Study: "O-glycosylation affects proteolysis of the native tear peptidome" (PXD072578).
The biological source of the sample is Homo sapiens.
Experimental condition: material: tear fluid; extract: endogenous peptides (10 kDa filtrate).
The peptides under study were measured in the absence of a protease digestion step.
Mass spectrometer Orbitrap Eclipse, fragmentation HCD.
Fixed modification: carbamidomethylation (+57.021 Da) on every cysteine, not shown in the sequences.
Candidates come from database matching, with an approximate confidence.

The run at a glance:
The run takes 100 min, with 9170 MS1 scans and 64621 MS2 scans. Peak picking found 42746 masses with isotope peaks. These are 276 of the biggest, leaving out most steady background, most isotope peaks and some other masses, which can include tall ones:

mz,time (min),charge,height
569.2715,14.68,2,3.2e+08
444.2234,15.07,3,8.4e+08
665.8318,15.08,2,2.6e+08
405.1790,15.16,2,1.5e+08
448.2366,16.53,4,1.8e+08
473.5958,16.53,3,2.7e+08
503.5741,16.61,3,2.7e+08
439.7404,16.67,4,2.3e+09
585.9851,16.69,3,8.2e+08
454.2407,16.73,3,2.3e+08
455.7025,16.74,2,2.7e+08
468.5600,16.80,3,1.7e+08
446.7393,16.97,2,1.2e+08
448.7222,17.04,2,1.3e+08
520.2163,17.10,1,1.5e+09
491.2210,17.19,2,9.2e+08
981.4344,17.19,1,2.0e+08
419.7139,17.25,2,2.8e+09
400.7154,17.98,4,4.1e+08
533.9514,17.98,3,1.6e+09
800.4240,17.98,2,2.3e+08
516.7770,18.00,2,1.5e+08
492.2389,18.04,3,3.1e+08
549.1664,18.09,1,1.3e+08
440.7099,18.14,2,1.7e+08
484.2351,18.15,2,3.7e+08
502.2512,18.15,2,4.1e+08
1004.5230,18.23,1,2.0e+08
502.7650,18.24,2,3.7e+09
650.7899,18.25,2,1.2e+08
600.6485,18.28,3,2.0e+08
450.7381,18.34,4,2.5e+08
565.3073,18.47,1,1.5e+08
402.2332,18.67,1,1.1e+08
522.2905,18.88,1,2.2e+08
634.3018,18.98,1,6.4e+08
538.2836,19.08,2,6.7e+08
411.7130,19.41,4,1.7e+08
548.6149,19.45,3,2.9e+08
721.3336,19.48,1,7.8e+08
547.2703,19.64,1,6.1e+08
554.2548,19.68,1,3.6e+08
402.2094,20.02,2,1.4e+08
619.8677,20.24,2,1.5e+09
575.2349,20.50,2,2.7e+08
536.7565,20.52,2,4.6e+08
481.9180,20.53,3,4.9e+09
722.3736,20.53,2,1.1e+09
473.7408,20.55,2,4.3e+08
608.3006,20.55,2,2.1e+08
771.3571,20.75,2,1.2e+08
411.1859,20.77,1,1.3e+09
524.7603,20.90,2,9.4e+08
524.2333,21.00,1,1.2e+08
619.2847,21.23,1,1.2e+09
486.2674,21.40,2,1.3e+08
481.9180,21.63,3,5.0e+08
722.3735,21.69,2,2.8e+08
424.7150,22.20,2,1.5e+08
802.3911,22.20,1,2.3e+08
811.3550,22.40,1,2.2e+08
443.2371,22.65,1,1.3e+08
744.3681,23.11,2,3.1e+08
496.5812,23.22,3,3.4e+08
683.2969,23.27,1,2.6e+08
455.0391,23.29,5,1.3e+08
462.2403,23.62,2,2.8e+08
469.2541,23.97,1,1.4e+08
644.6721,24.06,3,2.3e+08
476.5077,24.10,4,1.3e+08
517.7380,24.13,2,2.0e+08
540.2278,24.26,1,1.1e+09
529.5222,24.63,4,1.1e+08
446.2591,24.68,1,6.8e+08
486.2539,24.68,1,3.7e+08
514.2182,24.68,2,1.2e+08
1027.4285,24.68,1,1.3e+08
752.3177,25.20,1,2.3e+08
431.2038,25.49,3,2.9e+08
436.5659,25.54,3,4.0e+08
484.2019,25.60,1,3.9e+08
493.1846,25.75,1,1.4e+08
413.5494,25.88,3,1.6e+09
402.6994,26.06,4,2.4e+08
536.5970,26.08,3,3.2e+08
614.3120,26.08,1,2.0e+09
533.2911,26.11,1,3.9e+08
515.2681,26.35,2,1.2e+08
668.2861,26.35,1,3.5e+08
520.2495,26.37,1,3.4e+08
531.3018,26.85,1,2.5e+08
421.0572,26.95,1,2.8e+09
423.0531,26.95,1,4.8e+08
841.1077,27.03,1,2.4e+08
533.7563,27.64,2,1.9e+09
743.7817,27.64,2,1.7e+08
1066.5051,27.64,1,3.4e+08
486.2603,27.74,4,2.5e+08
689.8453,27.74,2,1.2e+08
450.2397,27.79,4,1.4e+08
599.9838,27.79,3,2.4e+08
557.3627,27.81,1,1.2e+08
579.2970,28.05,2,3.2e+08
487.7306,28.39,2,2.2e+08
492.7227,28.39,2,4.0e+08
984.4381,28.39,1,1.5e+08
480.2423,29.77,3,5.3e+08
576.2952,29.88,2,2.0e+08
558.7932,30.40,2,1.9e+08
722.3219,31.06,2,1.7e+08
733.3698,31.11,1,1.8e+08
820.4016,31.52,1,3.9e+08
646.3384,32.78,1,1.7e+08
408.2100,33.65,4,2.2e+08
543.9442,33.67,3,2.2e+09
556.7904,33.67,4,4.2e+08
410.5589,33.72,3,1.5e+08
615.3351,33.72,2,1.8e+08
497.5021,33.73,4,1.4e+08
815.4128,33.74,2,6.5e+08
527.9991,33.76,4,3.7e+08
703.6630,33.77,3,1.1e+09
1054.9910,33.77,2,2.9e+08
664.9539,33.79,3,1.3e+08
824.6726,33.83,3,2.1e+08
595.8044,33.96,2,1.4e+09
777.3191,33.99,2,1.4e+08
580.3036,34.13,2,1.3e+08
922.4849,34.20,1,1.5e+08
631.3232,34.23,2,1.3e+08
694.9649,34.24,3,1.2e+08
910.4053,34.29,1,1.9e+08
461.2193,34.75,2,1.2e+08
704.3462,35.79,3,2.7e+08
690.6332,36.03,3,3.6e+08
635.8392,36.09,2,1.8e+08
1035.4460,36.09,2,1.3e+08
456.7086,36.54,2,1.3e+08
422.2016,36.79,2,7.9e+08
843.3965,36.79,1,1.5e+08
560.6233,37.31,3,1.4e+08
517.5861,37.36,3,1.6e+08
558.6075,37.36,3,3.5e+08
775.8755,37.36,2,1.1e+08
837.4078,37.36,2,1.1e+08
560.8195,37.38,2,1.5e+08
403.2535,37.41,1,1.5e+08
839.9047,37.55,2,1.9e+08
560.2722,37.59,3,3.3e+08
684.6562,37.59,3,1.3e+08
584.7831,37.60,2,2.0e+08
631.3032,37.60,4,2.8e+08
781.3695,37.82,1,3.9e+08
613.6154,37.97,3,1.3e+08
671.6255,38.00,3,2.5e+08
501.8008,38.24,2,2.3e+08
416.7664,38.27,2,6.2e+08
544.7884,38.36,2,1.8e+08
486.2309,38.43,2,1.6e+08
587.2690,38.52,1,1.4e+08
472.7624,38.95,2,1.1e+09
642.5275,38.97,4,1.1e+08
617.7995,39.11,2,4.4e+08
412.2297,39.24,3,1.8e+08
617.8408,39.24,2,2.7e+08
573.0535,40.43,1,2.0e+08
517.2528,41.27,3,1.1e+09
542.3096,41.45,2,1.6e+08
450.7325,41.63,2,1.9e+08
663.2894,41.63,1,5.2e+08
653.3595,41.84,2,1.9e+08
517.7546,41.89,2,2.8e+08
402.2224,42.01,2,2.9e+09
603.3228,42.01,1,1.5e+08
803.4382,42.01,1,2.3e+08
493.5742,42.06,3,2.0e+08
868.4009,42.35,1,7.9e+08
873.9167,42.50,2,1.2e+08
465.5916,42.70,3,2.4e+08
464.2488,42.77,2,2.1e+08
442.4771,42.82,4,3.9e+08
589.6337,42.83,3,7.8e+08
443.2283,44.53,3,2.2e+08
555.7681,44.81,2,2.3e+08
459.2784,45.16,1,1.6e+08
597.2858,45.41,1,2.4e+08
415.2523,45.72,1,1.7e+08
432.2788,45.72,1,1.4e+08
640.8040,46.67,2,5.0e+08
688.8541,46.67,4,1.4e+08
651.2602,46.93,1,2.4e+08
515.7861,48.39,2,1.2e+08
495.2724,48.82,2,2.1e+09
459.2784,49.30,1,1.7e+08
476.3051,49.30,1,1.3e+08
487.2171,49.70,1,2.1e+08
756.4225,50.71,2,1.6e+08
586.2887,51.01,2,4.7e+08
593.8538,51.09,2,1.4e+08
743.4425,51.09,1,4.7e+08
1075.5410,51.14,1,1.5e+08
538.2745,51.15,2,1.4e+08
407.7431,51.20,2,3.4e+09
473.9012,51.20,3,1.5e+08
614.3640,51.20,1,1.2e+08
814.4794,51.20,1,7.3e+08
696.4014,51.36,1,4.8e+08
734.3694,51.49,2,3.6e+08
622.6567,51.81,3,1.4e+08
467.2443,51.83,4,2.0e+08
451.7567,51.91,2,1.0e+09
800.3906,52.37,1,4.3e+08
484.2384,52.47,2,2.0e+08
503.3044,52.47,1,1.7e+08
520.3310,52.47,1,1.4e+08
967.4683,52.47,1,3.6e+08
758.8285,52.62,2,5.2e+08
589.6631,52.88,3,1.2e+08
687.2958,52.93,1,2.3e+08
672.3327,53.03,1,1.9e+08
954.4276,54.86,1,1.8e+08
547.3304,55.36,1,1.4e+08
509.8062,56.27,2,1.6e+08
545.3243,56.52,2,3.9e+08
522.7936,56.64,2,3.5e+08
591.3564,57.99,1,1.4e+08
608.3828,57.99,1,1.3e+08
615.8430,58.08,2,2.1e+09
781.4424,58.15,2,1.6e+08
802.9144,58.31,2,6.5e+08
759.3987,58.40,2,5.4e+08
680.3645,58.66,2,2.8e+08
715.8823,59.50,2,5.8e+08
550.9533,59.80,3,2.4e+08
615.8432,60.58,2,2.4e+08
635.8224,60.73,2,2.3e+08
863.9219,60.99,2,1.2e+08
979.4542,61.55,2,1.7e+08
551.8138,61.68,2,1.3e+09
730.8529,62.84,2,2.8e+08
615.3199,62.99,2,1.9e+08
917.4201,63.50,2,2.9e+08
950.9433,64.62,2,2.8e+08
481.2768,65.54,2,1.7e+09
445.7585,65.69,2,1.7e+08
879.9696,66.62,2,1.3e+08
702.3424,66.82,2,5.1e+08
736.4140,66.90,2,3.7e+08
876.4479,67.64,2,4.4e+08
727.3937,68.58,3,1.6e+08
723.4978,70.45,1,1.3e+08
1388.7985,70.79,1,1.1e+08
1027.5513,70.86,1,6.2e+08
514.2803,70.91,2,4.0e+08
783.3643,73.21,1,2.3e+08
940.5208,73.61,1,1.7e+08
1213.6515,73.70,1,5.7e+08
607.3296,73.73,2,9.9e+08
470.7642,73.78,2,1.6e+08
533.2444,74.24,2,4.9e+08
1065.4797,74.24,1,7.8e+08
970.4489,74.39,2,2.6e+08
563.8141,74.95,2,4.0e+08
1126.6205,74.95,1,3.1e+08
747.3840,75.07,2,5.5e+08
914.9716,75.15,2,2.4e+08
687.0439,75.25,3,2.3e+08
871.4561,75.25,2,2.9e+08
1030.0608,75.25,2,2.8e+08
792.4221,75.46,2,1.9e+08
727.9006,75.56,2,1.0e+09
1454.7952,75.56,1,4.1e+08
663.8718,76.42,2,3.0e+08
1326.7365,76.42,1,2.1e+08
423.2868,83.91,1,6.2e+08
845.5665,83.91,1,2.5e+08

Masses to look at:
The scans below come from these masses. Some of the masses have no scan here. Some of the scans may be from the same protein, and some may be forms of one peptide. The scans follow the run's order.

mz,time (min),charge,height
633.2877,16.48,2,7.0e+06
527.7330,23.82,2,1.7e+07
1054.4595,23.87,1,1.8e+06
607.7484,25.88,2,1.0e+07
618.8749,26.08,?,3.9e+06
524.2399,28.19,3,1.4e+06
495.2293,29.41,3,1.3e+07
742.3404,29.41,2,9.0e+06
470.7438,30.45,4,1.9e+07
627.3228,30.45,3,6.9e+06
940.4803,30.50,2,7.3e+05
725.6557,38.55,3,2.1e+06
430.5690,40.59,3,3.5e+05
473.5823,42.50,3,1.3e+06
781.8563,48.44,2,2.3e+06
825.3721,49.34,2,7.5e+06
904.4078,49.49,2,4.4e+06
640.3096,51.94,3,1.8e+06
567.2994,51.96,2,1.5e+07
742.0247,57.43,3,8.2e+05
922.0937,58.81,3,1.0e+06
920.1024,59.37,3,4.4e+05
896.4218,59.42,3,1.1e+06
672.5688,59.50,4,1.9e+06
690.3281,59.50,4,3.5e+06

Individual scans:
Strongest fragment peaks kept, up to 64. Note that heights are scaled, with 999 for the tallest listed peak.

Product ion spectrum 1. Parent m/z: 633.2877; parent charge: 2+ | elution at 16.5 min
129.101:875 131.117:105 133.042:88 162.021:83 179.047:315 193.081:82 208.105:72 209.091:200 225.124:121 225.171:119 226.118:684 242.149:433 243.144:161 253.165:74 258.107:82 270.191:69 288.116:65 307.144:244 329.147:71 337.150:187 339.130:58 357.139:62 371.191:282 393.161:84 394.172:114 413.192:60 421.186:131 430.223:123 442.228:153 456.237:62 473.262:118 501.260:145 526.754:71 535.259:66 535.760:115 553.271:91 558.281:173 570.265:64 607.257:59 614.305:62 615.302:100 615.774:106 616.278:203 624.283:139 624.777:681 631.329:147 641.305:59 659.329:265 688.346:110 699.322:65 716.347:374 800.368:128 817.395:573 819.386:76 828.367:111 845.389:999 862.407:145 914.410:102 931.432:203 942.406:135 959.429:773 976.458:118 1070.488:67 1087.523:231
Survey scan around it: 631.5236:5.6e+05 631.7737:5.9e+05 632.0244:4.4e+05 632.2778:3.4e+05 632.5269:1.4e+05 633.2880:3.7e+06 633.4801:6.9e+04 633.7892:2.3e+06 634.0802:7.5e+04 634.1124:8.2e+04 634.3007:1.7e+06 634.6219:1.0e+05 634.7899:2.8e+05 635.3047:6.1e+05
Ranked matches:
#1 RLCAGTGENKC, 99%
Annotation:
- 133.042: imm(C(cam))
- 179.047: y1
- 243.144: internal-NK
- 253.165: b2-NH3
- 270.191: b2
- 307.144: y2
- 413.192: b3-NH3
- 421.186: y3
- 430.223: b3
- 473.262: a4
- 501.260: b4
- 535.259: b10-H2O^2
- 535.760: b10-NH3^2
- 558.281: b5
- 607.257: y5
- 624.283: precursor-H2O^2
- 624.777: precursor-NH3^2
- 631.329: a6
- 659.329: b6
- 699.322: b7-NH3
- 716.347: b7
- 817.395: a8
- 828.367: b8-NH3
- 845.389: b8
- 942.406: b9-NH3
- 959.429: b9
- 1070.488: b10-NH3
- 1087.523: b10

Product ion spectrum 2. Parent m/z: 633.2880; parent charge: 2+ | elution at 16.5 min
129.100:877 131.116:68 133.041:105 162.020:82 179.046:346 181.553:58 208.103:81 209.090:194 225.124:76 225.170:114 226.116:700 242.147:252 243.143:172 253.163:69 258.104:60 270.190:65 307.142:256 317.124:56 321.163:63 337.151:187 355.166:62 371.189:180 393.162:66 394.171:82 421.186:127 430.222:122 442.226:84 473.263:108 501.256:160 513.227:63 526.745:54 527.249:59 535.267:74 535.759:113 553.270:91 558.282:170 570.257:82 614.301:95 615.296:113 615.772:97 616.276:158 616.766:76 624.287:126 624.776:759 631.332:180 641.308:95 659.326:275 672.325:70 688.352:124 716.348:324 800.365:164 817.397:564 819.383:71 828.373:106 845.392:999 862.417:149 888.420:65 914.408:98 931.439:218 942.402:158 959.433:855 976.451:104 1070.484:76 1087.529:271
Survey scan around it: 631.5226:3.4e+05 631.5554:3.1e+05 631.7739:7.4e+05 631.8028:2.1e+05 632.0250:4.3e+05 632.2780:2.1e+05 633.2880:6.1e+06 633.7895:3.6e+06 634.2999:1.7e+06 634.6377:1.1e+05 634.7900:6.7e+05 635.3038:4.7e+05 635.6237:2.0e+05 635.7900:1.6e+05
Same precursor as scan 1 and at about the same time. The peaks in common include scan 1's b6, b7, b8, b9, b10, y1, y2 and y3.
Ranked matches:
#1 RLCAGTGENKC, 99%
Annotation:
- 133.041: imm(C(cam))
- 179.046: y1
- 243.143: internal-NK
- 253.163: b2-NH3
- 270.190: b2
- 307.142: y2
- 321.163: b6-H2O^2
- 421.186: y3
- 430.222: b3
- 473.263: a4
- 501.256: b4
- 535.267: b10-H2O^2
- 535.759: b10-NH3^2
- 558.282: b5
- 624.287: precursor-H2O^2
- 624.776: precursor-NH3^2
- 631.332: a6
- 659.326: b6
- 688.352: a7
- 716.348: b7
- 817.397: a8
- 828.373: b8-NH3
- 845.392: b8
- 931.439: a9
- 942.402: b9-NH3
- 959.433: b9
- 1087.529: b10

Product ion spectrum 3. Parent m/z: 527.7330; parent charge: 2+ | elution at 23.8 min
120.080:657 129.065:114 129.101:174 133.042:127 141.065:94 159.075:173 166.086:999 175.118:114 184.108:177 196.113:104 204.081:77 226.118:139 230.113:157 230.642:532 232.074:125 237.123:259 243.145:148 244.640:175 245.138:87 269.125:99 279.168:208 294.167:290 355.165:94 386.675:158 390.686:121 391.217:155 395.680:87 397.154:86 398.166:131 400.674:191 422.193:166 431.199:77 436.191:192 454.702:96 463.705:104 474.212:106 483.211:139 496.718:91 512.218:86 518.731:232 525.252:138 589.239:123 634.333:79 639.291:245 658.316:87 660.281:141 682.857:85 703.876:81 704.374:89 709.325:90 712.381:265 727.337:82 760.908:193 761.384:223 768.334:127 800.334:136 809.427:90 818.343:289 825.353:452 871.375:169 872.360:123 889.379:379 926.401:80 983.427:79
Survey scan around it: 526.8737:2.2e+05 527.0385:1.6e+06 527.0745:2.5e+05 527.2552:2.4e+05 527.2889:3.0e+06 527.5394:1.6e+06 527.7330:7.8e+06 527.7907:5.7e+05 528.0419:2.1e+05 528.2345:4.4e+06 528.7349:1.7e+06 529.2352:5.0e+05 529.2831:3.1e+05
Ranked matches:
#1 AGTGENKCAF, 99%
Annotation:
- 120.080: imm(F)
- 129.065: b2
- 133.042: imm(C(cam))
- 141.065: internal-GT-H2O
- 159.075: internal-GT
- 166.086: y1
- 204.081: internal-CA-CO
- 230.113: b3
- 232.074: internal-CA
- 237.123: y2
- 243.145: internal-NK
- 269.125: b4-H2O
- 397.154: y3
- 398.166: b5-H2O
- 400.674: b8-H2O^2
- 436.191: b9-H2O^2
- 454.702: y8-H2O^2
- 463.705: y8^2
- 474.212: internal-NKCA
- 483.211: y9-H2O^2
- 518.731: precursor-H2O^2
- 525.252: y4
- 639.291: y5
- 658.316: b7
- 768.334: y6
- 800.334: b8-H2O
- 818.343: b8
- 825.353: y7
- 871.375: b9-H2O
- 872.360: b9-NH3
- 889.379: b9
- 926.401: y8
- 983.427: y9

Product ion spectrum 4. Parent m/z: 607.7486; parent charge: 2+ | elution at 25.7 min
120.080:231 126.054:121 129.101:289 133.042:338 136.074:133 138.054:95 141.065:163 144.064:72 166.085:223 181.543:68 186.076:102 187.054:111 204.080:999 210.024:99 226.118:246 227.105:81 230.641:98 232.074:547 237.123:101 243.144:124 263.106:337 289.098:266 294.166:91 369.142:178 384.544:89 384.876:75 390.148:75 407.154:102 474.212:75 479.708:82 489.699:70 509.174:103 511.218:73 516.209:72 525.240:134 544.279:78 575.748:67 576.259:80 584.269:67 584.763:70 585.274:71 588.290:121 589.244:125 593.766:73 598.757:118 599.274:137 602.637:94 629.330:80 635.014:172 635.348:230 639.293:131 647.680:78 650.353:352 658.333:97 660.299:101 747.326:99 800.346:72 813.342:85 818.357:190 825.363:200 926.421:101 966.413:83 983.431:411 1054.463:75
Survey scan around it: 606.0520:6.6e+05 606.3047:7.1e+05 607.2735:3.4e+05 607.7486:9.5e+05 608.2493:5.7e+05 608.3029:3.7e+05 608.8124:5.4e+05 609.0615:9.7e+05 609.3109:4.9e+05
Compared with scan 3, the neutral mass is about 160.03 Da heavier. Shared peaks include that scan's y1, y2, y4, y5, y7, y8 and y9. Moved by the same mass: that scan's b2 to 289.098 (b3 here), b3 to 390.148 (b4 here), b7 to 818.357 (b8 here).
Ranked matches:
#1 CAGTGENKCAF, 99%
Annotation:
- 120.080: imm(F)
- 133.042: a1
- 166.085: y1
- 204.080: a2
- 232.074: b2
- 237.123: y2
- 243.144: internal-NK
- 289.098: b3
- 390.148: b4
- 474.212: internal-NKCA
- 489.699: b9^2
- 516.209: b10-H2O^2
- 525.240: y4
- 598.757: precursor-H2O^2
- 639.293: y5
- 800.346: b8-H2O
- 818.357: b8
- 825.363: y7
- 926.421: y8
- 966.413: y9-NH3
- 983.431: y9
- 1054.463: y10

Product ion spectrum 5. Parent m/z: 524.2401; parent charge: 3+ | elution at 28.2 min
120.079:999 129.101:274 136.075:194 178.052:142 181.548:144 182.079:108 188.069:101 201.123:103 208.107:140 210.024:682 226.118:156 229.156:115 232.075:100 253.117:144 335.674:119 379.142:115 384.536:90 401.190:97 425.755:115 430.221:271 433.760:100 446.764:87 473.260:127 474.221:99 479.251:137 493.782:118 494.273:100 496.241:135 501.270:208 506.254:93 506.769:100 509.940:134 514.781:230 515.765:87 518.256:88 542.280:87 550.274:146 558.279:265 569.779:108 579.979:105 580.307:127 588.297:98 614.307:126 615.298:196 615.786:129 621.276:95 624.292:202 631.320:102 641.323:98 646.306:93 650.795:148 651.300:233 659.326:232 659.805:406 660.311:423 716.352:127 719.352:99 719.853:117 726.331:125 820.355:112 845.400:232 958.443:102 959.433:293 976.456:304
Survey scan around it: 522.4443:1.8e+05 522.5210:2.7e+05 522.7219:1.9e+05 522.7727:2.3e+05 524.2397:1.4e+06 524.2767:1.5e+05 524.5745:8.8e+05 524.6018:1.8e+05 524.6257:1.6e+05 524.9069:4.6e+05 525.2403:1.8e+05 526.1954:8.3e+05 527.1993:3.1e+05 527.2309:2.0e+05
Compared with scan 2, this peptide measures about 305.14 Da heavier. The peaks in common include that scan's b3, b5, b6, b7, b8 and b9. Moved by the same mass: that scan's y3 to 726.331 (y6 here).
Ranked matches:
#1 RLCAGTGENKCAFS, 99%
Annotation:
- 120.079: imm(F)
- 253.117: y2
- 379.142: internal-CAF
- 430.221: b3
- 501.270: b4
- 558.279: b5
- 624.292: b11^2
- 641.323: b6-H2O
- 650.795: b12-H2O^2
- 651.300: b12-NH3^2
- 659.326: b6
- 659.805: b12^2
- 660.311: b12^2 M+1
- 716.352: b7
- 726.331: y6
- 845.400: b8
- 959.433: b9

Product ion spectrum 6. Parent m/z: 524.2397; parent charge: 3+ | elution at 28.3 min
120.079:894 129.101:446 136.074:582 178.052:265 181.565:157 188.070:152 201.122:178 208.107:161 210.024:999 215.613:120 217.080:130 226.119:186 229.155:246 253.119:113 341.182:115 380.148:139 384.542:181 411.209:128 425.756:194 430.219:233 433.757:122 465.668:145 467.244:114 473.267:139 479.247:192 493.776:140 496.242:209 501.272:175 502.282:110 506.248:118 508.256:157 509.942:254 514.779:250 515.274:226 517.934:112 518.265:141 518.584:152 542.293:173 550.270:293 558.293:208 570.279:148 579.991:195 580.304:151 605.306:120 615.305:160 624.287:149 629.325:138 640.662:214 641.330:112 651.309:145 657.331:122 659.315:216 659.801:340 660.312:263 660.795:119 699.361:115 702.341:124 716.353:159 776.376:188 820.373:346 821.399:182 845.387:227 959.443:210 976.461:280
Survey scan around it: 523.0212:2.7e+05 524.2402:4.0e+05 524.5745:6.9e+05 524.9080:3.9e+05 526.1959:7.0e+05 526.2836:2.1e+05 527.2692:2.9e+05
Same precursor as scan 5 and at about the same time. Shared peaks include scan 5's b3, b5, b7, b8, b9, b11^2, b12^2 and y2.
Ranked matches:
#1 RLCAGTGENKCAFS, 99%
Annotation:
- 120.079: imm(F)
- 215.613: b3^2
- 253.119: y2
- 430.219: b3
- 558.293: b5
- 624.287: b11^2
- 641.330: b6-H2O
- 659.801: b12^2
- 716.353: b7
- 845.387: b8
- 959.443: b9

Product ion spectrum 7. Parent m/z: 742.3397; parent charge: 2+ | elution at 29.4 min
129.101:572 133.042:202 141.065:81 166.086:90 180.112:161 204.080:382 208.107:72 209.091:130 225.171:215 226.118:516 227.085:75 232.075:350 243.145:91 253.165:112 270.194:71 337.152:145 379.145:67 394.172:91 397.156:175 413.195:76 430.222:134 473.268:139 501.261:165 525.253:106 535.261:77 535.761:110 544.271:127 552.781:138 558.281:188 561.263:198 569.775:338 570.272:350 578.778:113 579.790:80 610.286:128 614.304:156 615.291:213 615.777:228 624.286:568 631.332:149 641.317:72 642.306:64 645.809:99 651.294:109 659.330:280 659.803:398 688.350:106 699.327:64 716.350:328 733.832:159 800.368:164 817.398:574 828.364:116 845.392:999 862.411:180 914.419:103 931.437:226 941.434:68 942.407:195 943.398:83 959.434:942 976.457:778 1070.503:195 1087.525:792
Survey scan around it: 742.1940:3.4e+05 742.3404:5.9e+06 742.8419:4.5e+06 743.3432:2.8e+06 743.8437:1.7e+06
Relative to scan 6, the neutral mass is about 87.03 Da lighter. The peaks in common include scan 6's b3, b5, b7, b8, b9, b11^2 and b12^2. Moved by the same mass: scan 6's y2 to 166.086 (y1 here).
Ranked matches:
#1 RLCAGTGENKCAF, 99%
Annotation:
- 133.042: imm(C(cam))
- 166.086: y1
- 204.080: internal-CA-CO
- 232.075: internal-CA
- 243.145: internal-NK
- 253.165: b2-NH3
- 270.194: b2
- 379.145: y3-H2O
- 397.156: y3
- 413.195: b3-NH3
- 430.222: b3
- 473.268: a4
- 501.261: b4
- 525.253: y4
- 535.261: b10-H2O^2
- 535.761: b10-NH3^2
- 544.271: b10^2
- 558.281: b5
- 615.777: b11-NH3^2
- 624.286: b11^2
- 631.332: a6
- 641.317: b6-H2O
- 642.306: b6-NH3
- 651.294: b12-NH3^2
- 659.330: b6
- 659.803: b12^2
- 699.327: b7-NH3
- 716.350: b7
- 733.832: precursor-NH3^2
- 817.398: a8
- 828.364: b8-NH3
- 845.392: b8
- 931.437: a9
- 941.434: b9-H2O
- 942.407: b9-NH3
- 959.434: b9
- 1070.503: b10-NH3
- 1087.525: b10

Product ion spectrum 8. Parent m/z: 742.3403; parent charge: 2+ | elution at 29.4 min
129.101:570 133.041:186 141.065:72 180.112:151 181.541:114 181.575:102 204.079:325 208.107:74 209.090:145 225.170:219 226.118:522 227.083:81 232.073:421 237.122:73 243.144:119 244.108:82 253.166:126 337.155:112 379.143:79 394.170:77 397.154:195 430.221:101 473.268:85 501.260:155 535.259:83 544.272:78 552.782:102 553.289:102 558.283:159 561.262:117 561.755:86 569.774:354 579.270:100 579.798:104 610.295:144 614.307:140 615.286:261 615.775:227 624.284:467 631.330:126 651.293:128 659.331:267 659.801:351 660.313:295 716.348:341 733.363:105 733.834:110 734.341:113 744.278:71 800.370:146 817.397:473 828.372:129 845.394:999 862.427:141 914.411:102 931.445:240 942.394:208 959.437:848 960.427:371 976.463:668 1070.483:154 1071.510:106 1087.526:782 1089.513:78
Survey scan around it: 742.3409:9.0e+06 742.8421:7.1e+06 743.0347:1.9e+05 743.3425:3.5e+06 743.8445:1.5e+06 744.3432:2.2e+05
Same precursor as scan 7 and at about the same time. Recurring here: that scan's b7, b8, b9, b10, b10^2, b11^2, b12^2 and y3.
Ranked matches:
#1 RLCAGTGENKCAF, 99%
Annotation:
- 133.041: imm(C(cam))
- 204.079: internal-CA-CO
- 232.073: internal-CA
- 237.122: y2
- 243.144: internal-NK
- 253.166: b2-NH3
- 379.143: y3-H2O
- 397.154: y3
- 430.221: b3
- 473.268: a4
- 501.260: b4
- 535.259: b10-H2O^2
- 544.272: b10^2
- 558.283: b5
- 615.286: b11-H2O^2
- 615.775: b11-NH3^2
- 624.284: b11^2
- 631.330: a6
- 651.293: b12-NH3^2
- 659.331: b6
- 659.801: b12^2
- 716.348: b7
- 733.834: precursor-NH3^2
- 734.341: precursor-NH3^2 M+1
- 817.397: a8
- 828.372: b8-NH3
- 845.394: b8
- 931.445: a9
- 942.394: b9-NH3
- 959.437: b9
- 1070.483: b10-NH3
- 1087.526: b10

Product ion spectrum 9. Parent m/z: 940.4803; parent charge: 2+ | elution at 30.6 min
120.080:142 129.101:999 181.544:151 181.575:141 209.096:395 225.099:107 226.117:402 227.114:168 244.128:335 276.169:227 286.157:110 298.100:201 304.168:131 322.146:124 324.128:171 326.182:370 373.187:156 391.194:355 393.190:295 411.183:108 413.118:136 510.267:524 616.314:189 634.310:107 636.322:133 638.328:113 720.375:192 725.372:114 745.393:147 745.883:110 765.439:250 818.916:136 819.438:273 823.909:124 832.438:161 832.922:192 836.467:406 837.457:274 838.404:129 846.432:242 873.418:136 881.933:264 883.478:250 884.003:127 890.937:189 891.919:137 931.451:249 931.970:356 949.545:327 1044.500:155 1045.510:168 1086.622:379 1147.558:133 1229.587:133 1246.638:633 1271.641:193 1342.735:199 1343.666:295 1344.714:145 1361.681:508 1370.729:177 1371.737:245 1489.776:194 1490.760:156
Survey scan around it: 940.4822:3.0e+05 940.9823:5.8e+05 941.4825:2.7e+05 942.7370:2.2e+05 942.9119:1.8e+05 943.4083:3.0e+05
Ranked matches:
#1 DKFKDCHLARVPSHAV, 99%
Annotation:
- 120.080: imm(F)
- 225.099: internal-SH
- 226.117: b2-H2O
- 244.128: b2
- 276.169: internal-KF
- 298.100: internal-CH
- 326.182: y3
- 373.187: b3-H2O
- 391.194: b3
- 393.190: internal-PSHA
- 411.183: internal-CHL
- 510.267: y5
- 616.314: b5-H2O
- 634.310: b5
- 636.322: b10^2
- 725.372: b12-H2O^2
- 745.393: y13^2
- 765.439: y7
- 818.916: y14^2
- 819.438: y8-NH3
- 836.467: y8
- 846.432: b14^2
- 873.418: b15-NH3^2
- 881.933: b15^2
- 931.970: precursor-NH3^2
- 949.545: y9
- 1044.500: b8
- 1045.510: b8 M+1
- 1086.622: y10
- 1246.638: y11
- 1271.641: b10
- 1343.666: y12-H2O
- 1361.681: y12
- 1489.776: y13

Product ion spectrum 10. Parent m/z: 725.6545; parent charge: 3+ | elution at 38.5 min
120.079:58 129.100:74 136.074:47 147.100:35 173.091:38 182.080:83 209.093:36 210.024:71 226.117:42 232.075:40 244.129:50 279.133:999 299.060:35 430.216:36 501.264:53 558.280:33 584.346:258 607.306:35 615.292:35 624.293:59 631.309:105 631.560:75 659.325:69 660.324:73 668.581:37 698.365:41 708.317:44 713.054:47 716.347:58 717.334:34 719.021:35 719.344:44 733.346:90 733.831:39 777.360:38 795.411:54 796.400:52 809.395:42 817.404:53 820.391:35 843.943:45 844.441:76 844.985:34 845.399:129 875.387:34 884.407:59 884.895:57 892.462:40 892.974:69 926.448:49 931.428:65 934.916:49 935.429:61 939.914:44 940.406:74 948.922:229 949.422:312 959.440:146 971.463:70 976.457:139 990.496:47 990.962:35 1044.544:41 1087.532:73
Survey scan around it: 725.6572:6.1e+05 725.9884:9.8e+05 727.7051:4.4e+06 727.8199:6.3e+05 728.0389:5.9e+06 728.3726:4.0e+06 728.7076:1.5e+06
Against scan 5, the neutral mass is about 604.24 Da heavier. The peaks in common include that scan's b3, b4, b5, b6, b7, b8, b9 and b11^2.
Ranked matches:
#1 RLCAGTGENKCAFSSQEPY, 99%
Annotation:
- 120.079: imm(F)
- 136.074: imm(Y)
- 182.080: y1
- 232.075: internal-CA
- 279.133: y2
- 430.216: b3
- 501.264: b4
- 558.280: b5
- 624.293: b11^2
- 659.325: b6
- 716.347: b7
- 733.346: b13^2
- 817.404: a8
- 845.399: b8
- 875.387: b16-H2O^2
- 884.407: b16^2
- 939.914: b17-H2O^2
- 940.406: b17-NH3^2
- 948.922: b17^2
- 949.422: b17^2 M+1
- 959.440: b9
- 1087.532: b10

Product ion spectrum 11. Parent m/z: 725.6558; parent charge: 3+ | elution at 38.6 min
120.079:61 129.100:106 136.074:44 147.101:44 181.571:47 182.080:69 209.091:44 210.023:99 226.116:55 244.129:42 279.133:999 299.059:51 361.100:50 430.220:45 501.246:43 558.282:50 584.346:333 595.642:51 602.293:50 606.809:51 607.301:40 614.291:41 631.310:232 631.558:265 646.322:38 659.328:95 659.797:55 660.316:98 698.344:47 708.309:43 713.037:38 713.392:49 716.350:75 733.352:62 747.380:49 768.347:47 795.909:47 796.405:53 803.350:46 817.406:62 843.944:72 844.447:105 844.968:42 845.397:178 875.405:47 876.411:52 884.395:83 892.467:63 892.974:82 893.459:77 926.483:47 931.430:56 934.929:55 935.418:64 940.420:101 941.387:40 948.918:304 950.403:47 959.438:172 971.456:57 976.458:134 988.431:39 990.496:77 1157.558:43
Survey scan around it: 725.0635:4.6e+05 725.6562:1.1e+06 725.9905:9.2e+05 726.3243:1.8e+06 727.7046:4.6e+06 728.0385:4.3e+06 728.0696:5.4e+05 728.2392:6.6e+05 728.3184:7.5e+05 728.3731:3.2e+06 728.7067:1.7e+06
Same precursor as scan 10 and at about the same time. Recurring here: that scan's b6, b7, b8, b9, b16^2, b17^2, y1 and y2.
Ranked matches:
#1 RLCAGTGENKCAFSSQEPY, 99%
Annotation:
- 120.079: imm(F)
- 136.074: imm(Y)
- 182.080: y1
- 279.133: y2
- 430.220: b3
- 558.282: b5
- 659.328: b6
- 659.797: b12^2
- 698.344: b7-H2O
- 716.350: b7
- 768.347: b14-NH3^2
- 845.397: b8
- 875.405: b16-H2O^2
- 884.395: b16^2
- 940.420: b17-NH3^2
- 948.918: b17^2
- 959.438: b9
- 988.431: b18-H2O^2

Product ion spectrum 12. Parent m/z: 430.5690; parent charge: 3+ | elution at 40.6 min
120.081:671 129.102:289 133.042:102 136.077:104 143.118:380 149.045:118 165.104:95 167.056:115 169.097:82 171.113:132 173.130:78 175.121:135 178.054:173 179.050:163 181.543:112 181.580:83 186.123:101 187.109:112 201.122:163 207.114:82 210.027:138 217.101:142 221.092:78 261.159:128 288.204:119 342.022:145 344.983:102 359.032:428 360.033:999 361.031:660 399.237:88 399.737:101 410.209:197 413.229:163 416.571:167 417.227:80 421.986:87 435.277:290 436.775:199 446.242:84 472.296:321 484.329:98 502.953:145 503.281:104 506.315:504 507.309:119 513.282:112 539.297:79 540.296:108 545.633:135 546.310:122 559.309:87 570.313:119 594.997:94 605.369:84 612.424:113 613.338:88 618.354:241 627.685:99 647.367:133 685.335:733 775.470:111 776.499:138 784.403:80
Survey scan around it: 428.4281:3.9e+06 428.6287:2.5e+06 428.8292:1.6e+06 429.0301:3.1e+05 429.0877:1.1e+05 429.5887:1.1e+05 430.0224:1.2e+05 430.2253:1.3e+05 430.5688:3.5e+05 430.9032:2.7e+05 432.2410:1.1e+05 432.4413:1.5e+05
Ranked matches:
#1 LRDGAGDVAFIR, 99%
Annotation:
- 120.081: imm(F)
- 175.121: y1
- 288.204: y2
- 435.277: y3
- 506.315: y4
- 513.282: b5
- 570.313: b6
- 685.335: b7
- 784.403: b8

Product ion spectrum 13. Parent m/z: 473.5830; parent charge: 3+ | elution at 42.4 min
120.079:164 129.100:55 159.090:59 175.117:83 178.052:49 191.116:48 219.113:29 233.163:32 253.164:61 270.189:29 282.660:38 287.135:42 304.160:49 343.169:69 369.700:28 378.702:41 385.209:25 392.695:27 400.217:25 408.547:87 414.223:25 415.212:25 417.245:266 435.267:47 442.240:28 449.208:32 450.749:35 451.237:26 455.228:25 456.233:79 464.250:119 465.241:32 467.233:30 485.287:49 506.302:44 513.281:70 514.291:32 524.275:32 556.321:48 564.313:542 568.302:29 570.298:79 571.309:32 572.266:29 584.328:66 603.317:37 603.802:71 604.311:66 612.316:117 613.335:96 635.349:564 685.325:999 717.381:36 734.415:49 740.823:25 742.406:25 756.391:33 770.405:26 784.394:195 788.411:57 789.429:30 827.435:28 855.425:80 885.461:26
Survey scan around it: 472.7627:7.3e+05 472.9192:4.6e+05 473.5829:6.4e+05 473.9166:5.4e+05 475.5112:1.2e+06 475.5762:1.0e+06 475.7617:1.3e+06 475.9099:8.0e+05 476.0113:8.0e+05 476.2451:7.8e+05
Against scan 12, the neutral mass is about 129.04 Da heavier. Recurring here: scan 12's b5, b7 and b8. Shifted by that mass: scan 12's y1 to 304.160 (y2 here), y2 to 417.245 (y3 here), y3 to 564.313 (y4 here), y4 to 635.349 (y5 here).
Ranked matches:
#1 LRDGAGDVAFIRE, 99%
Annotation:
- 120.079: imm(F)
- 191.116: internal-AF-CO
- 219.113: internal-AF
- 253.164: b2-NH3
- 270.189: b2
- 282.660: y4^2
- 287.135: y2-NH3
- 304.160: y2
- 343.169: b7^2
- 400.217: y3-NH3
- 417.245: y3
- 442.240: b4
- 513.281: b5
- 564.313: y4
- 570.298: b6
- 635.349: y5
- 685.325: b7
- 734.415: y6
- 784.394: b8
- 827.435: a9
- 855.425: b9

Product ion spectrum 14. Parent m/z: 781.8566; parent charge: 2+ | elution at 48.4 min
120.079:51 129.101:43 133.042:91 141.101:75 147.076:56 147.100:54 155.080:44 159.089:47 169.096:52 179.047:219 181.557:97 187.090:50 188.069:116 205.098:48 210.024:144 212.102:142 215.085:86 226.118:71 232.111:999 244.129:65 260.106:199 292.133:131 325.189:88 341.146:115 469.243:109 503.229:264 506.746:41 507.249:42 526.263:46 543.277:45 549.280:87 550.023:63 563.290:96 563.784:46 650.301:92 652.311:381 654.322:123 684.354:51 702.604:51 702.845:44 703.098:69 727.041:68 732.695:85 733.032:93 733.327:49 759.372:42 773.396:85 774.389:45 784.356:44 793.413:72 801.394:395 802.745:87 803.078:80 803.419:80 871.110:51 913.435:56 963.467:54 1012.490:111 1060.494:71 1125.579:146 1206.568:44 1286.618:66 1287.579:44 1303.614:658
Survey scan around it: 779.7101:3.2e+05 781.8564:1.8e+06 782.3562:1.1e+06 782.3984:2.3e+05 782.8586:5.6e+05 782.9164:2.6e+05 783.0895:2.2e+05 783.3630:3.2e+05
Ranked matches:
#1 CVPGADKGQFPNLC, 99%
Annotation:
- 120.079: imm(F)
- 133.042: a1
- 155.080: internal-PG
- 179.047: y1
- 212.102: internal-PN
- 226.118: internal-PGA
- 232.111: a2
- 244.129: internal-DK
- 260.106: b2
- 292.133: y2
- 325.189: internal-PNL
- 341.146: internal-PGAD
- 469.243: internal-PGADK
- 503.229: y4
- 526.263: internal-PGADKG
- 650.301: y5
- 652.311: y12^2
- 913.435: b9
- 963.467: y8
- 1060.494: b10
- 1206.568: y11
- 1303.614: y12

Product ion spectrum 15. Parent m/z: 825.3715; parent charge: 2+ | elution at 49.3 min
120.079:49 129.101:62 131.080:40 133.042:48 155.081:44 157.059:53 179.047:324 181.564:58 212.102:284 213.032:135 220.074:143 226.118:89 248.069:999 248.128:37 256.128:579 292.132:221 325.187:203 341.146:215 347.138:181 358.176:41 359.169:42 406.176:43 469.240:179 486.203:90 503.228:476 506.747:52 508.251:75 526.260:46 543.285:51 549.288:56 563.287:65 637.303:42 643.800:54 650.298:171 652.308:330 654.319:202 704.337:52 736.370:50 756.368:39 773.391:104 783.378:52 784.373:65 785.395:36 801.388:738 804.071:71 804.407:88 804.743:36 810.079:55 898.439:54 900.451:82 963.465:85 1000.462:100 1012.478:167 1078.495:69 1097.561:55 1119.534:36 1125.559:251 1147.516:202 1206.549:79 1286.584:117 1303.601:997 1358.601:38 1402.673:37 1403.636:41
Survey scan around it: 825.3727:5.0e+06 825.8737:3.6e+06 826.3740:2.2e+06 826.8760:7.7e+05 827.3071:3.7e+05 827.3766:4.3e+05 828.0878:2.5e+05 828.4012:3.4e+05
Against scan 14, this peptide measures about 87.03 Da heavier. Recurring here: scan 14's y1, y2, y4, y5, y8, y11, y12 and y12^2. Moved by the same mass: scan 14's b2 to 347.138 (b3 here), b9 to 1000.462 (b10 here), b10 to 1147.516 (b11 here).
Ranked matches:
#1 SCVPGADKGQFPNLC, 99%
Annotation:
- 120.079: imm(F)
- 133.042: imm(C(cam))
- 155.081: internal-PG
- 179.047: y1
- 212.102: internal-PN
- 220.074: a2
- 226.118: internal-PGA
- 248.069: b2
- 292.132: y2
- 325.187: internal-PNL
- 341.146: internal-PGAD
- 347.138: b3
- 359.169: internal-FPN
- 406.176: y3
- 469.240: internal-PGADK
- 486.203: y4-NH3
- 503.228: y4
- 526.260: internal-PGADKG
- 643.800: y12-NH3^2
- 650.298: y5
- 652.308: y12^2
- 963.465: y8
- 1000.462: b10
- 1078.495: y9
- 1147.516: b11
- 1206.549: y11
- 1286.584: y12-NH3
- 1303.601: y12
- 1358.601: b13
- 1402.673: y13

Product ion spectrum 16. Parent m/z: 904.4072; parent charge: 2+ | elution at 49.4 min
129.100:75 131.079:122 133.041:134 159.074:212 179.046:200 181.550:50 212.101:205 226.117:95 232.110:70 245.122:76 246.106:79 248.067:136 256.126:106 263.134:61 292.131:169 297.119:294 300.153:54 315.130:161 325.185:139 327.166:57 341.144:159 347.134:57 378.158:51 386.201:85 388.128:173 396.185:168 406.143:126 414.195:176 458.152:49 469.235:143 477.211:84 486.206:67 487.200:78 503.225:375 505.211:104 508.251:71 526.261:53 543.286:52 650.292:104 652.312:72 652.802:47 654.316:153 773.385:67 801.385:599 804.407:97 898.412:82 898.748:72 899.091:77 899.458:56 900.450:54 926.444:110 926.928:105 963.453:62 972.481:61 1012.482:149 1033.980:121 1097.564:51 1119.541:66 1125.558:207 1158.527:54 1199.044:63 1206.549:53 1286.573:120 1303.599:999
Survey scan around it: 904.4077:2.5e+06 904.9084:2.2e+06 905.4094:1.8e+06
Relative to scan 15, the neutral mass is about 158.07 Da heavier. The peaks in common include that scan's y1, y2, y4, y5, y8, y11, y12 and y12^2. Shifted by that mass: that scan's b2 to 406.143 (b4 here), b3 to 505.211 (b5 here), b10 to 1158.527 (b12 here).
Ranked matches:
#1 SASCVPGADKGQFPNLC, 99%
Annotation:
- 131.079: a2
- 133.041: imm(C(cam))
- 159.074: b2
- 179.046: y1
- 226.117: internal-PGA
- 246.106: b3
- 292.131: y2
- 325.185: internal-PNL
- 341.144: internal-PGAD
- 347.134: internal-SCV
- 388.128: b4-H2O
- 406.143: b4
- 469.235: internal-PGADK
- 477.211: a5
- 486.206: y4-NH3
- 487.200: b5-H2O
- 503.225: y4
- 505.211: b5
- 526.261: internal-PGADKG
- 650.292: y5
- 652.312: y12^2
- 963.453: y8
- 1158.527: b12
- 1206.549: y11
- 1286.573: y12-NH3
- 1303.599: y12

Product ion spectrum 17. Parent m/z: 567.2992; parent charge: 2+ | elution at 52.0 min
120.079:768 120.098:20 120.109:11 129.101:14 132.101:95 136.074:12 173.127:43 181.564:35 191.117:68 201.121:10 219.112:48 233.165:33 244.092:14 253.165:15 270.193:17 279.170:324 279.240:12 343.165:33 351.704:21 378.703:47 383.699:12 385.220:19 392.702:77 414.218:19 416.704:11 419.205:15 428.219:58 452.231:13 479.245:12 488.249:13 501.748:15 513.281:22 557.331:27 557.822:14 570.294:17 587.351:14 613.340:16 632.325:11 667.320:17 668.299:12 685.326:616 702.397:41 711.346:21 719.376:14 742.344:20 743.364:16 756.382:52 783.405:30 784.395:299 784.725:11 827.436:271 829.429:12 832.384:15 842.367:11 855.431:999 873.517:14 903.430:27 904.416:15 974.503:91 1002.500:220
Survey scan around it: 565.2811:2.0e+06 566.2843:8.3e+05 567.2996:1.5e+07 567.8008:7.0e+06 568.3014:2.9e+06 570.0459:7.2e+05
Compared with scan 12, the neutral mass is about 156.10 Da lighter. The peaks in common include scan 12's b5, b7 and b8. Shifted by that mass: scan 12's y2 to 132.101 (y1 here), y3 to 279.170 (y2 here).
Ranked matches:
#1 LRDGAGDVAFI, 99%
Annotation:
- 120.079: imm(F)
- 132.101: y1
- 191.117: internal-AF-CO
- 219.112: internal-AF
- 244.092: internal-DGA
- 253.165: b2-NH3
- 270.193: b2
- 279.170: y2
- 343.165: b7^2
- 383.699: b8-H2O^2
- 385.220: b3
- 392.702: b8^2
- 428.219: b9^2
- 501.748: b10^2
- 513.281: b5
- 570.294: b6
- 667.320: b7-H2O
- 668.299: b7-NH3
- 685.326: b7
- 784.395: b8
- 827.436: a9
- 855.431: b9
- 974.503: a10
- 1002.500: b10

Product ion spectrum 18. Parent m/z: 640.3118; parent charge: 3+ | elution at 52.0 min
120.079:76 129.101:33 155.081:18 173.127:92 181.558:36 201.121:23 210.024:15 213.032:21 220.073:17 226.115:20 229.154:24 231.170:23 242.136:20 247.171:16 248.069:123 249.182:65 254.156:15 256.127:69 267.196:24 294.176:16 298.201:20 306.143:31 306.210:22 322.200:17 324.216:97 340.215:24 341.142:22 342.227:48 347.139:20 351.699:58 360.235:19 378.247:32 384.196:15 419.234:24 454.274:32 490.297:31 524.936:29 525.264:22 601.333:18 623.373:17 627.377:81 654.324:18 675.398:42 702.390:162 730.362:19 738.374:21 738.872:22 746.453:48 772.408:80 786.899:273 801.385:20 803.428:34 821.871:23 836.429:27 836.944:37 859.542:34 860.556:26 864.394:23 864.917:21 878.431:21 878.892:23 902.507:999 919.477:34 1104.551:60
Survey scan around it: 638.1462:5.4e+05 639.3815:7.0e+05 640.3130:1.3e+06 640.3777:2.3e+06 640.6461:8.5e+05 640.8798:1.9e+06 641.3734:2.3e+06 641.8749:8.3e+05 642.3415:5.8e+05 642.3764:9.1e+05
Compared with scan 15, this peptide measures about 269.19 Da heavier. Shared peaks include that scan's b2 and b3. Shifted by that mass, divided by the ion's charge: scan 15's y4 to 772.408 (y6 here), y5 to 919.477 (y7 here), y12^2 to 786.899 (y14^2 here).
Ranked matches:
#1 SCVPGADKGQFPNLCRL, 90%
Annotation:
- 120.079: imm(F)
- 220.073: a2
- 226.115: internal-PGA
- 248.069: b2
- 341.142: internal-PGAD
- 347.139: b3
- 524.936: y14^3
- 738.374: y13^2
- 738.872: y13^2 M+1
- 772.408: y6
- 786.899: y14^2
- 836.429: y15^2
- 919.477: y7
- 1104.551: y9

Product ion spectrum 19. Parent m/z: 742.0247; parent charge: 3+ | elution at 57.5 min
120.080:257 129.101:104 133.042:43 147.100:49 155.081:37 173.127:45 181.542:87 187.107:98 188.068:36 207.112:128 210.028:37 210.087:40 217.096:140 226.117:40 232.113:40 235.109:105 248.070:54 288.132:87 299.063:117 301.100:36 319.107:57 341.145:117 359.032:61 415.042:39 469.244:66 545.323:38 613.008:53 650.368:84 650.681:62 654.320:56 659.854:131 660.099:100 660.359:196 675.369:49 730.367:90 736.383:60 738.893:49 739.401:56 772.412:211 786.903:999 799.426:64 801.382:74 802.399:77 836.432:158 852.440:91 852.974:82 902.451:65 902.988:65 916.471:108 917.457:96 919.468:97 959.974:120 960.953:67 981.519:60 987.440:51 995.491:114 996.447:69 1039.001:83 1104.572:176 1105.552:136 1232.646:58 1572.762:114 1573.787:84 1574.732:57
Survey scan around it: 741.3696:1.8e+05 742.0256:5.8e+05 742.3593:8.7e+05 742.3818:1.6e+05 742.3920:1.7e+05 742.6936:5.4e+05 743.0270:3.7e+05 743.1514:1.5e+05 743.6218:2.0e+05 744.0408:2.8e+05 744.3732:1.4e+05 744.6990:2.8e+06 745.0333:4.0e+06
Compared with scan 18, this peptide measures about 305.14 Da heavier. The peaks in common include scan 18's y6, y7, y9, y14^2 and y15^2.
Ranked matches:
#1 FSASCVPGADKGQFPNLCRL, 99%
Annotation:
- 120.080: imm(F)
- 133.042: imm(C(cam))
- 155.081: internal-PG
- 207.112: a2
- 217.096: b2-H2O
- 226.117: internal-PGA
- 235.109: b2
- 248.070: internal-SC
- 288.132: b3-H2O
- 301.100: internal-ASC-H2O
- 319.107: internal-ASC
- 341.145: internal-PGAD
- 469.244: internal-PGADK
- 675.369: y5
- 772.412: y6
- 786.903: y14^2
- 836.432: y15^2
- 902.451: y7-NH3
- 919.468: y7
- 959.974: y17^2
- 995.491: y18^2
- 1039.001: y19^2
- 1104.572: y9
- 1232.646: y10

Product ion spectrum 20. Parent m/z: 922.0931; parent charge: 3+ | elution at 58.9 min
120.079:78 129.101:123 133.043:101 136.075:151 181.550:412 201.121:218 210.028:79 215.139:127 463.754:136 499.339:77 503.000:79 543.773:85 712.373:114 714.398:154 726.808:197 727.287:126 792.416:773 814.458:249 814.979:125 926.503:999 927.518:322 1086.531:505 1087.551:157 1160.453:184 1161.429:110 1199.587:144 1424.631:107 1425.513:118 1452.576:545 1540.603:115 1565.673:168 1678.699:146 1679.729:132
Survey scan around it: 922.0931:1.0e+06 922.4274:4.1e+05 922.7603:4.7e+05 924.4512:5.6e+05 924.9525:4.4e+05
Ranked matches:
#1 DLSDEAERDEYELLCPDNTRKPV, 90%
Annotation:
- 133.043: imm(C(cam))
- 136.075: imm(Y)
- 201.121: a2
- 215.139: y2
- 463.754: y8^2
- 499.339: y4
- 543.773: y9^2
- 712.373: y12-H2O^2
- 926.503: y8
- 1086.531: y9
- 1160.453: b10
- 1452.576: b12
- 1565.673: b13

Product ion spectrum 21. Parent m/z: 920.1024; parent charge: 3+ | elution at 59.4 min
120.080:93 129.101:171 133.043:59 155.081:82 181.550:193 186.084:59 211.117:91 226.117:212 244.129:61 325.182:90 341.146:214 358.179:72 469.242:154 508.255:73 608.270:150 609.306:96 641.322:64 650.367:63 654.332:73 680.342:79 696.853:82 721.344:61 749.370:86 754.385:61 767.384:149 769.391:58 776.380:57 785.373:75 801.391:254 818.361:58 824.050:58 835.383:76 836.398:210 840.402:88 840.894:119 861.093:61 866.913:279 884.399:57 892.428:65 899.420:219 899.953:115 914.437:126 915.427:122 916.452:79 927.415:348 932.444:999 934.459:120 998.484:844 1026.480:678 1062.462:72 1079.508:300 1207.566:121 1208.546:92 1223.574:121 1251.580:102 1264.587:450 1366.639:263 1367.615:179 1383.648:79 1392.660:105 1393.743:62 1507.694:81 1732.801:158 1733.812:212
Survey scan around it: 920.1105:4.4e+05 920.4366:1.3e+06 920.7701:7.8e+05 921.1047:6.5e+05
Ranked matches:
#1 ARFFSASCVPGADKGQFPNLCRLC, 99%
Annotation:
- 120.080: imm(F)
- 133.043: imm(C(cam))
- 155.081: internal-PG
- 211.117: b2-NH3
- 226.117: internal-PGA
- 244.129: internal-DK
- 341.146: internal-PGAD
- 469.242: internal-PGADK
- 608.270: y4
- 609.306: b5
- 680.342: b6
- 696.853: y11^2
- 721.344: y5
- 749.370: b7-H2O
- 767.384: b7
- 776.380: b15^2
- 818.361: y6-NH3
- 835.383: y6
- 840.402: b16^2
- 866.913: y15^2
- 899.420: a8
- 914.437: precursor-NH3^3
- 915.427: y7-NH3
- 916.452: y16^2
- 927.415: b8
- 932.444: y7
- 998.484: a9
- 1026.480: b9
- 1079.508: y8
- 1207.566: y9
- 1251.580: b12
- 1264.587: y10
- 1366.639: b13
- 1507.694: y12
- 1732.801: y15
- 1733.812: y15 M+1

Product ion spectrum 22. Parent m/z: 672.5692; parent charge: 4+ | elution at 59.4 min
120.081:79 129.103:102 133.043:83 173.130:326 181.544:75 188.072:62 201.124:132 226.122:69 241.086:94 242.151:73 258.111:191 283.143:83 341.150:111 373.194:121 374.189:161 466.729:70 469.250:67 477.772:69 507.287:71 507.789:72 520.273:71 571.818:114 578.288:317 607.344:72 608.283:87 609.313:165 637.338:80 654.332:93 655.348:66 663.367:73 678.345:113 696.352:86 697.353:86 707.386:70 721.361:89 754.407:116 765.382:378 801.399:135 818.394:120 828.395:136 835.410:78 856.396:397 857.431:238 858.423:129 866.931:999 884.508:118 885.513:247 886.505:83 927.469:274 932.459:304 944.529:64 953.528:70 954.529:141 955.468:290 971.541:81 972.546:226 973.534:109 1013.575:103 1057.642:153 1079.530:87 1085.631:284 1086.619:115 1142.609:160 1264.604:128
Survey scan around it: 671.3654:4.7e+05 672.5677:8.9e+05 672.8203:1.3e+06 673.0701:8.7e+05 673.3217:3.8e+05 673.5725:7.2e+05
Against scan 21, the neutral mass is about 71.04 Da lighter. Shared peaks include that scan's y5, y7, y8, y10 and y15^2. Moved by the same mass: scan 21's b6 to 609.313 (b5 here), b7 to 696.352 (b6 here), b8 to 856.396 (b7 here).
Ranked matches:
#1 RFFSASCVPGADKGQFPNLCRLC, 90%
Annotation:
- 120.081: imm(F)
- 133.043: imm(C(cam))
- 226.122: b3^2
- 341.150: internal-PGAD
- 466.729: y7^2
- 520.273: b4-H2O
- 578.288: y15^3
- 609.313: b5
- 678.345: b6-H2O
- 696.352: b6
- 721.361: y5
- 754.407: internal-PNLCRL
- 818.394: y14^2
- 828.395: a7
- 835.410: y6
- 856.396: b7
- 858.423: y15-NH3^2
- 866.931: y15^2
- 932.459: y7
- 955.468: b8
- 1079.530: y8
- 1264.604: y10

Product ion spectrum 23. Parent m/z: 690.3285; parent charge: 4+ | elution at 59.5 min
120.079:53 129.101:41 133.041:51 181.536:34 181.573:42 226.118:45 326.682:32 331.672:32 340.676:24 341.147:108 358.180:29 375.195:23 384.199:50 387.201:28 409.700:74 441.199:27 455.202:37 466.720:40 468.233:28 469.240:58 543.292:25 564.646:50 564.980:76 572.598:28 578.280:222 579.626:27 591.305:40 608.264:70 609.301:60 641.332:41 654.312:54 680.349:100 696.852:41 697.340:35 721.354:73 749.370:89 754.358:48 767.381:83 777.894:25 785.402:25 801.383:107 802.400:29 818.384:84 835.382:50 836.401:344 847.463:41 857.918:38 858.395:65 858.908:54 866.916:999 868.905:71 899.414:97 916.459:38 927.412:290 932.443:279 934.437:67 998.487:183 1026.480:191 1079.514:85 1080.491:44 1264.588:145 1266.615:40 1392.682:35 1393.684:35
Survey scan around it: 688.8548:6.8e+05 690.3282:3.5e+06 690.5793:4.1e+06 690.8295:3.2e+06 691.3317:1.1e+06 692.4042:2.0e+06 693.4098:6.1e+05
The same neutral mass as scan 21, at another charge and at about the same time. Shared peaks include that scan's y5, y6, y7, y8, y10, y11^2, y15^2 and y16^2.
Ranked matches:
#1 ARFFSASCVPGADKGQFPNLCRLC, 99%
Annotation:
- 120.079: imm(F)
- 133.041: imm(C(cam))
- 226.118: internal-PGA
- 331.672: b6-H2O^2
- 340.676: b6^2
- 341.147: internal-PGAD
- 384.199: b7^2
- 455.202: b8-H2O^2
- 466.720: y7^2
- 469.240: internal-PGADK
- 578.280: y15^3
- 591.305: b5-H2O
- 608.264: y4
- 680.349: b6
- 696.852: y11^2
- 721.354: y5
- 749.370: b7-H2O
- 754.358: y12^2
- 767.381: b7
- 818.384: y14^2
- 835.382: y6
- 857.918: y15-H2O^2
- 858.395: y15-NH3^2
- 866.916: y15^2
- 899.414: a8
- 916.459: y16^2
- 927.412: b8
- 932.443: y7
- 998.487: a9
- 1026.480: b9
- 1079.514: y8
- 1264.588: y10
- 1392.682: y11
- 1393.684: y11 M+1

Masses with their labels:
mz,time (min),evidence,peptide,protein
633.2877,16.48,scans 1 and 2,RLCAGTGENKC,LTF
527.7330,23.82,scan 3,AGTGENKCAF,LTF
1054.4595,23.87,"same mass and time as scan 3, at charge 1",AGTGENKCAF,LTF
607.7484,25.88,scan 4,CAGTGENKCAF,LTF
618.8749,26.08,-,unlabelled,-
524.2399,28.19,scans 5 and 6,RLCAGTGENKCAFS,LTF
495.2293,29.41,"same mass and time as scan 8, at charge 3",RLCAGTGENKCAF,LTF
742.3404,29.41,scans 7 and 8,RLCAGTGENKCAF,LTF
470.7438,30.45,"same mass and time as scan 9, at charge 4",DKFKDCHLARVPSHAV,LTF
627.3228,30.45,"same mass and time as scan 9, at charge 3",DKFKDCHLARVPSHAV,LTF
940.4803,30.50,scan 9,DKFKDCHLARVPSHAV,LTF
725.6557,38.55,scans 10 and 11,RLCAGTGENKCAFSSQEPY,LTF
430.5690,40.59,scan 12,LRDGAGDVAFIR,LTF
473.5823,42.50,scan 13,LRDGAGDVAFIRE,LTF
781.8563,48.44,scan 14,CVPGADKGQFPNLC,LTF
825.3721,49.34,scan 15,SCVPGADKGQFPNLC,LTF
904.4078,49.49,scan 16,SASCVPGADKGQFPNLC,LTF
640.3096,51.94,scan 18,SCVPGADKGQFPNLCRL,LTF
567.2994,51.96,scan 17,LRDGAGDVAFI,LTF
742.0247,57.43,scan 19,FSASCVPGADKGQFPNLCRL,LTF
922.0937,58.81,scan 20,DLSDEAERDEYELLCPDNTRKPV,LTF
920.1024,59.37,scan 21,ARFFSASCVPGADKGQFPNLCRLC,LTF
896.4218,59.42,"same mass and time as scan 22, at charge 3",RFFSASCVPGADKGQFPNLCRLC,LTF
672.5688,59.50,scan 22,RFFSASCVPGADKGQFPNLCRLC,LTF
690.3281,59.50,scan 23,ARFFSASCVPGADKGQFPNLCRLC,LTF

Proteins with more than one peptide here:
- Scans 1, 2, 3, 4, 5, 6, 7, 8, 9, 10, 11, 12, 13, 14, 15, 16, 17, 18, 19, 20, 21, 22 and 23: 18 peptides of Lactotransferrin (LTF, P02788). These scans cover residues 169-208, 218-230 and 236-274 of its 710 residues.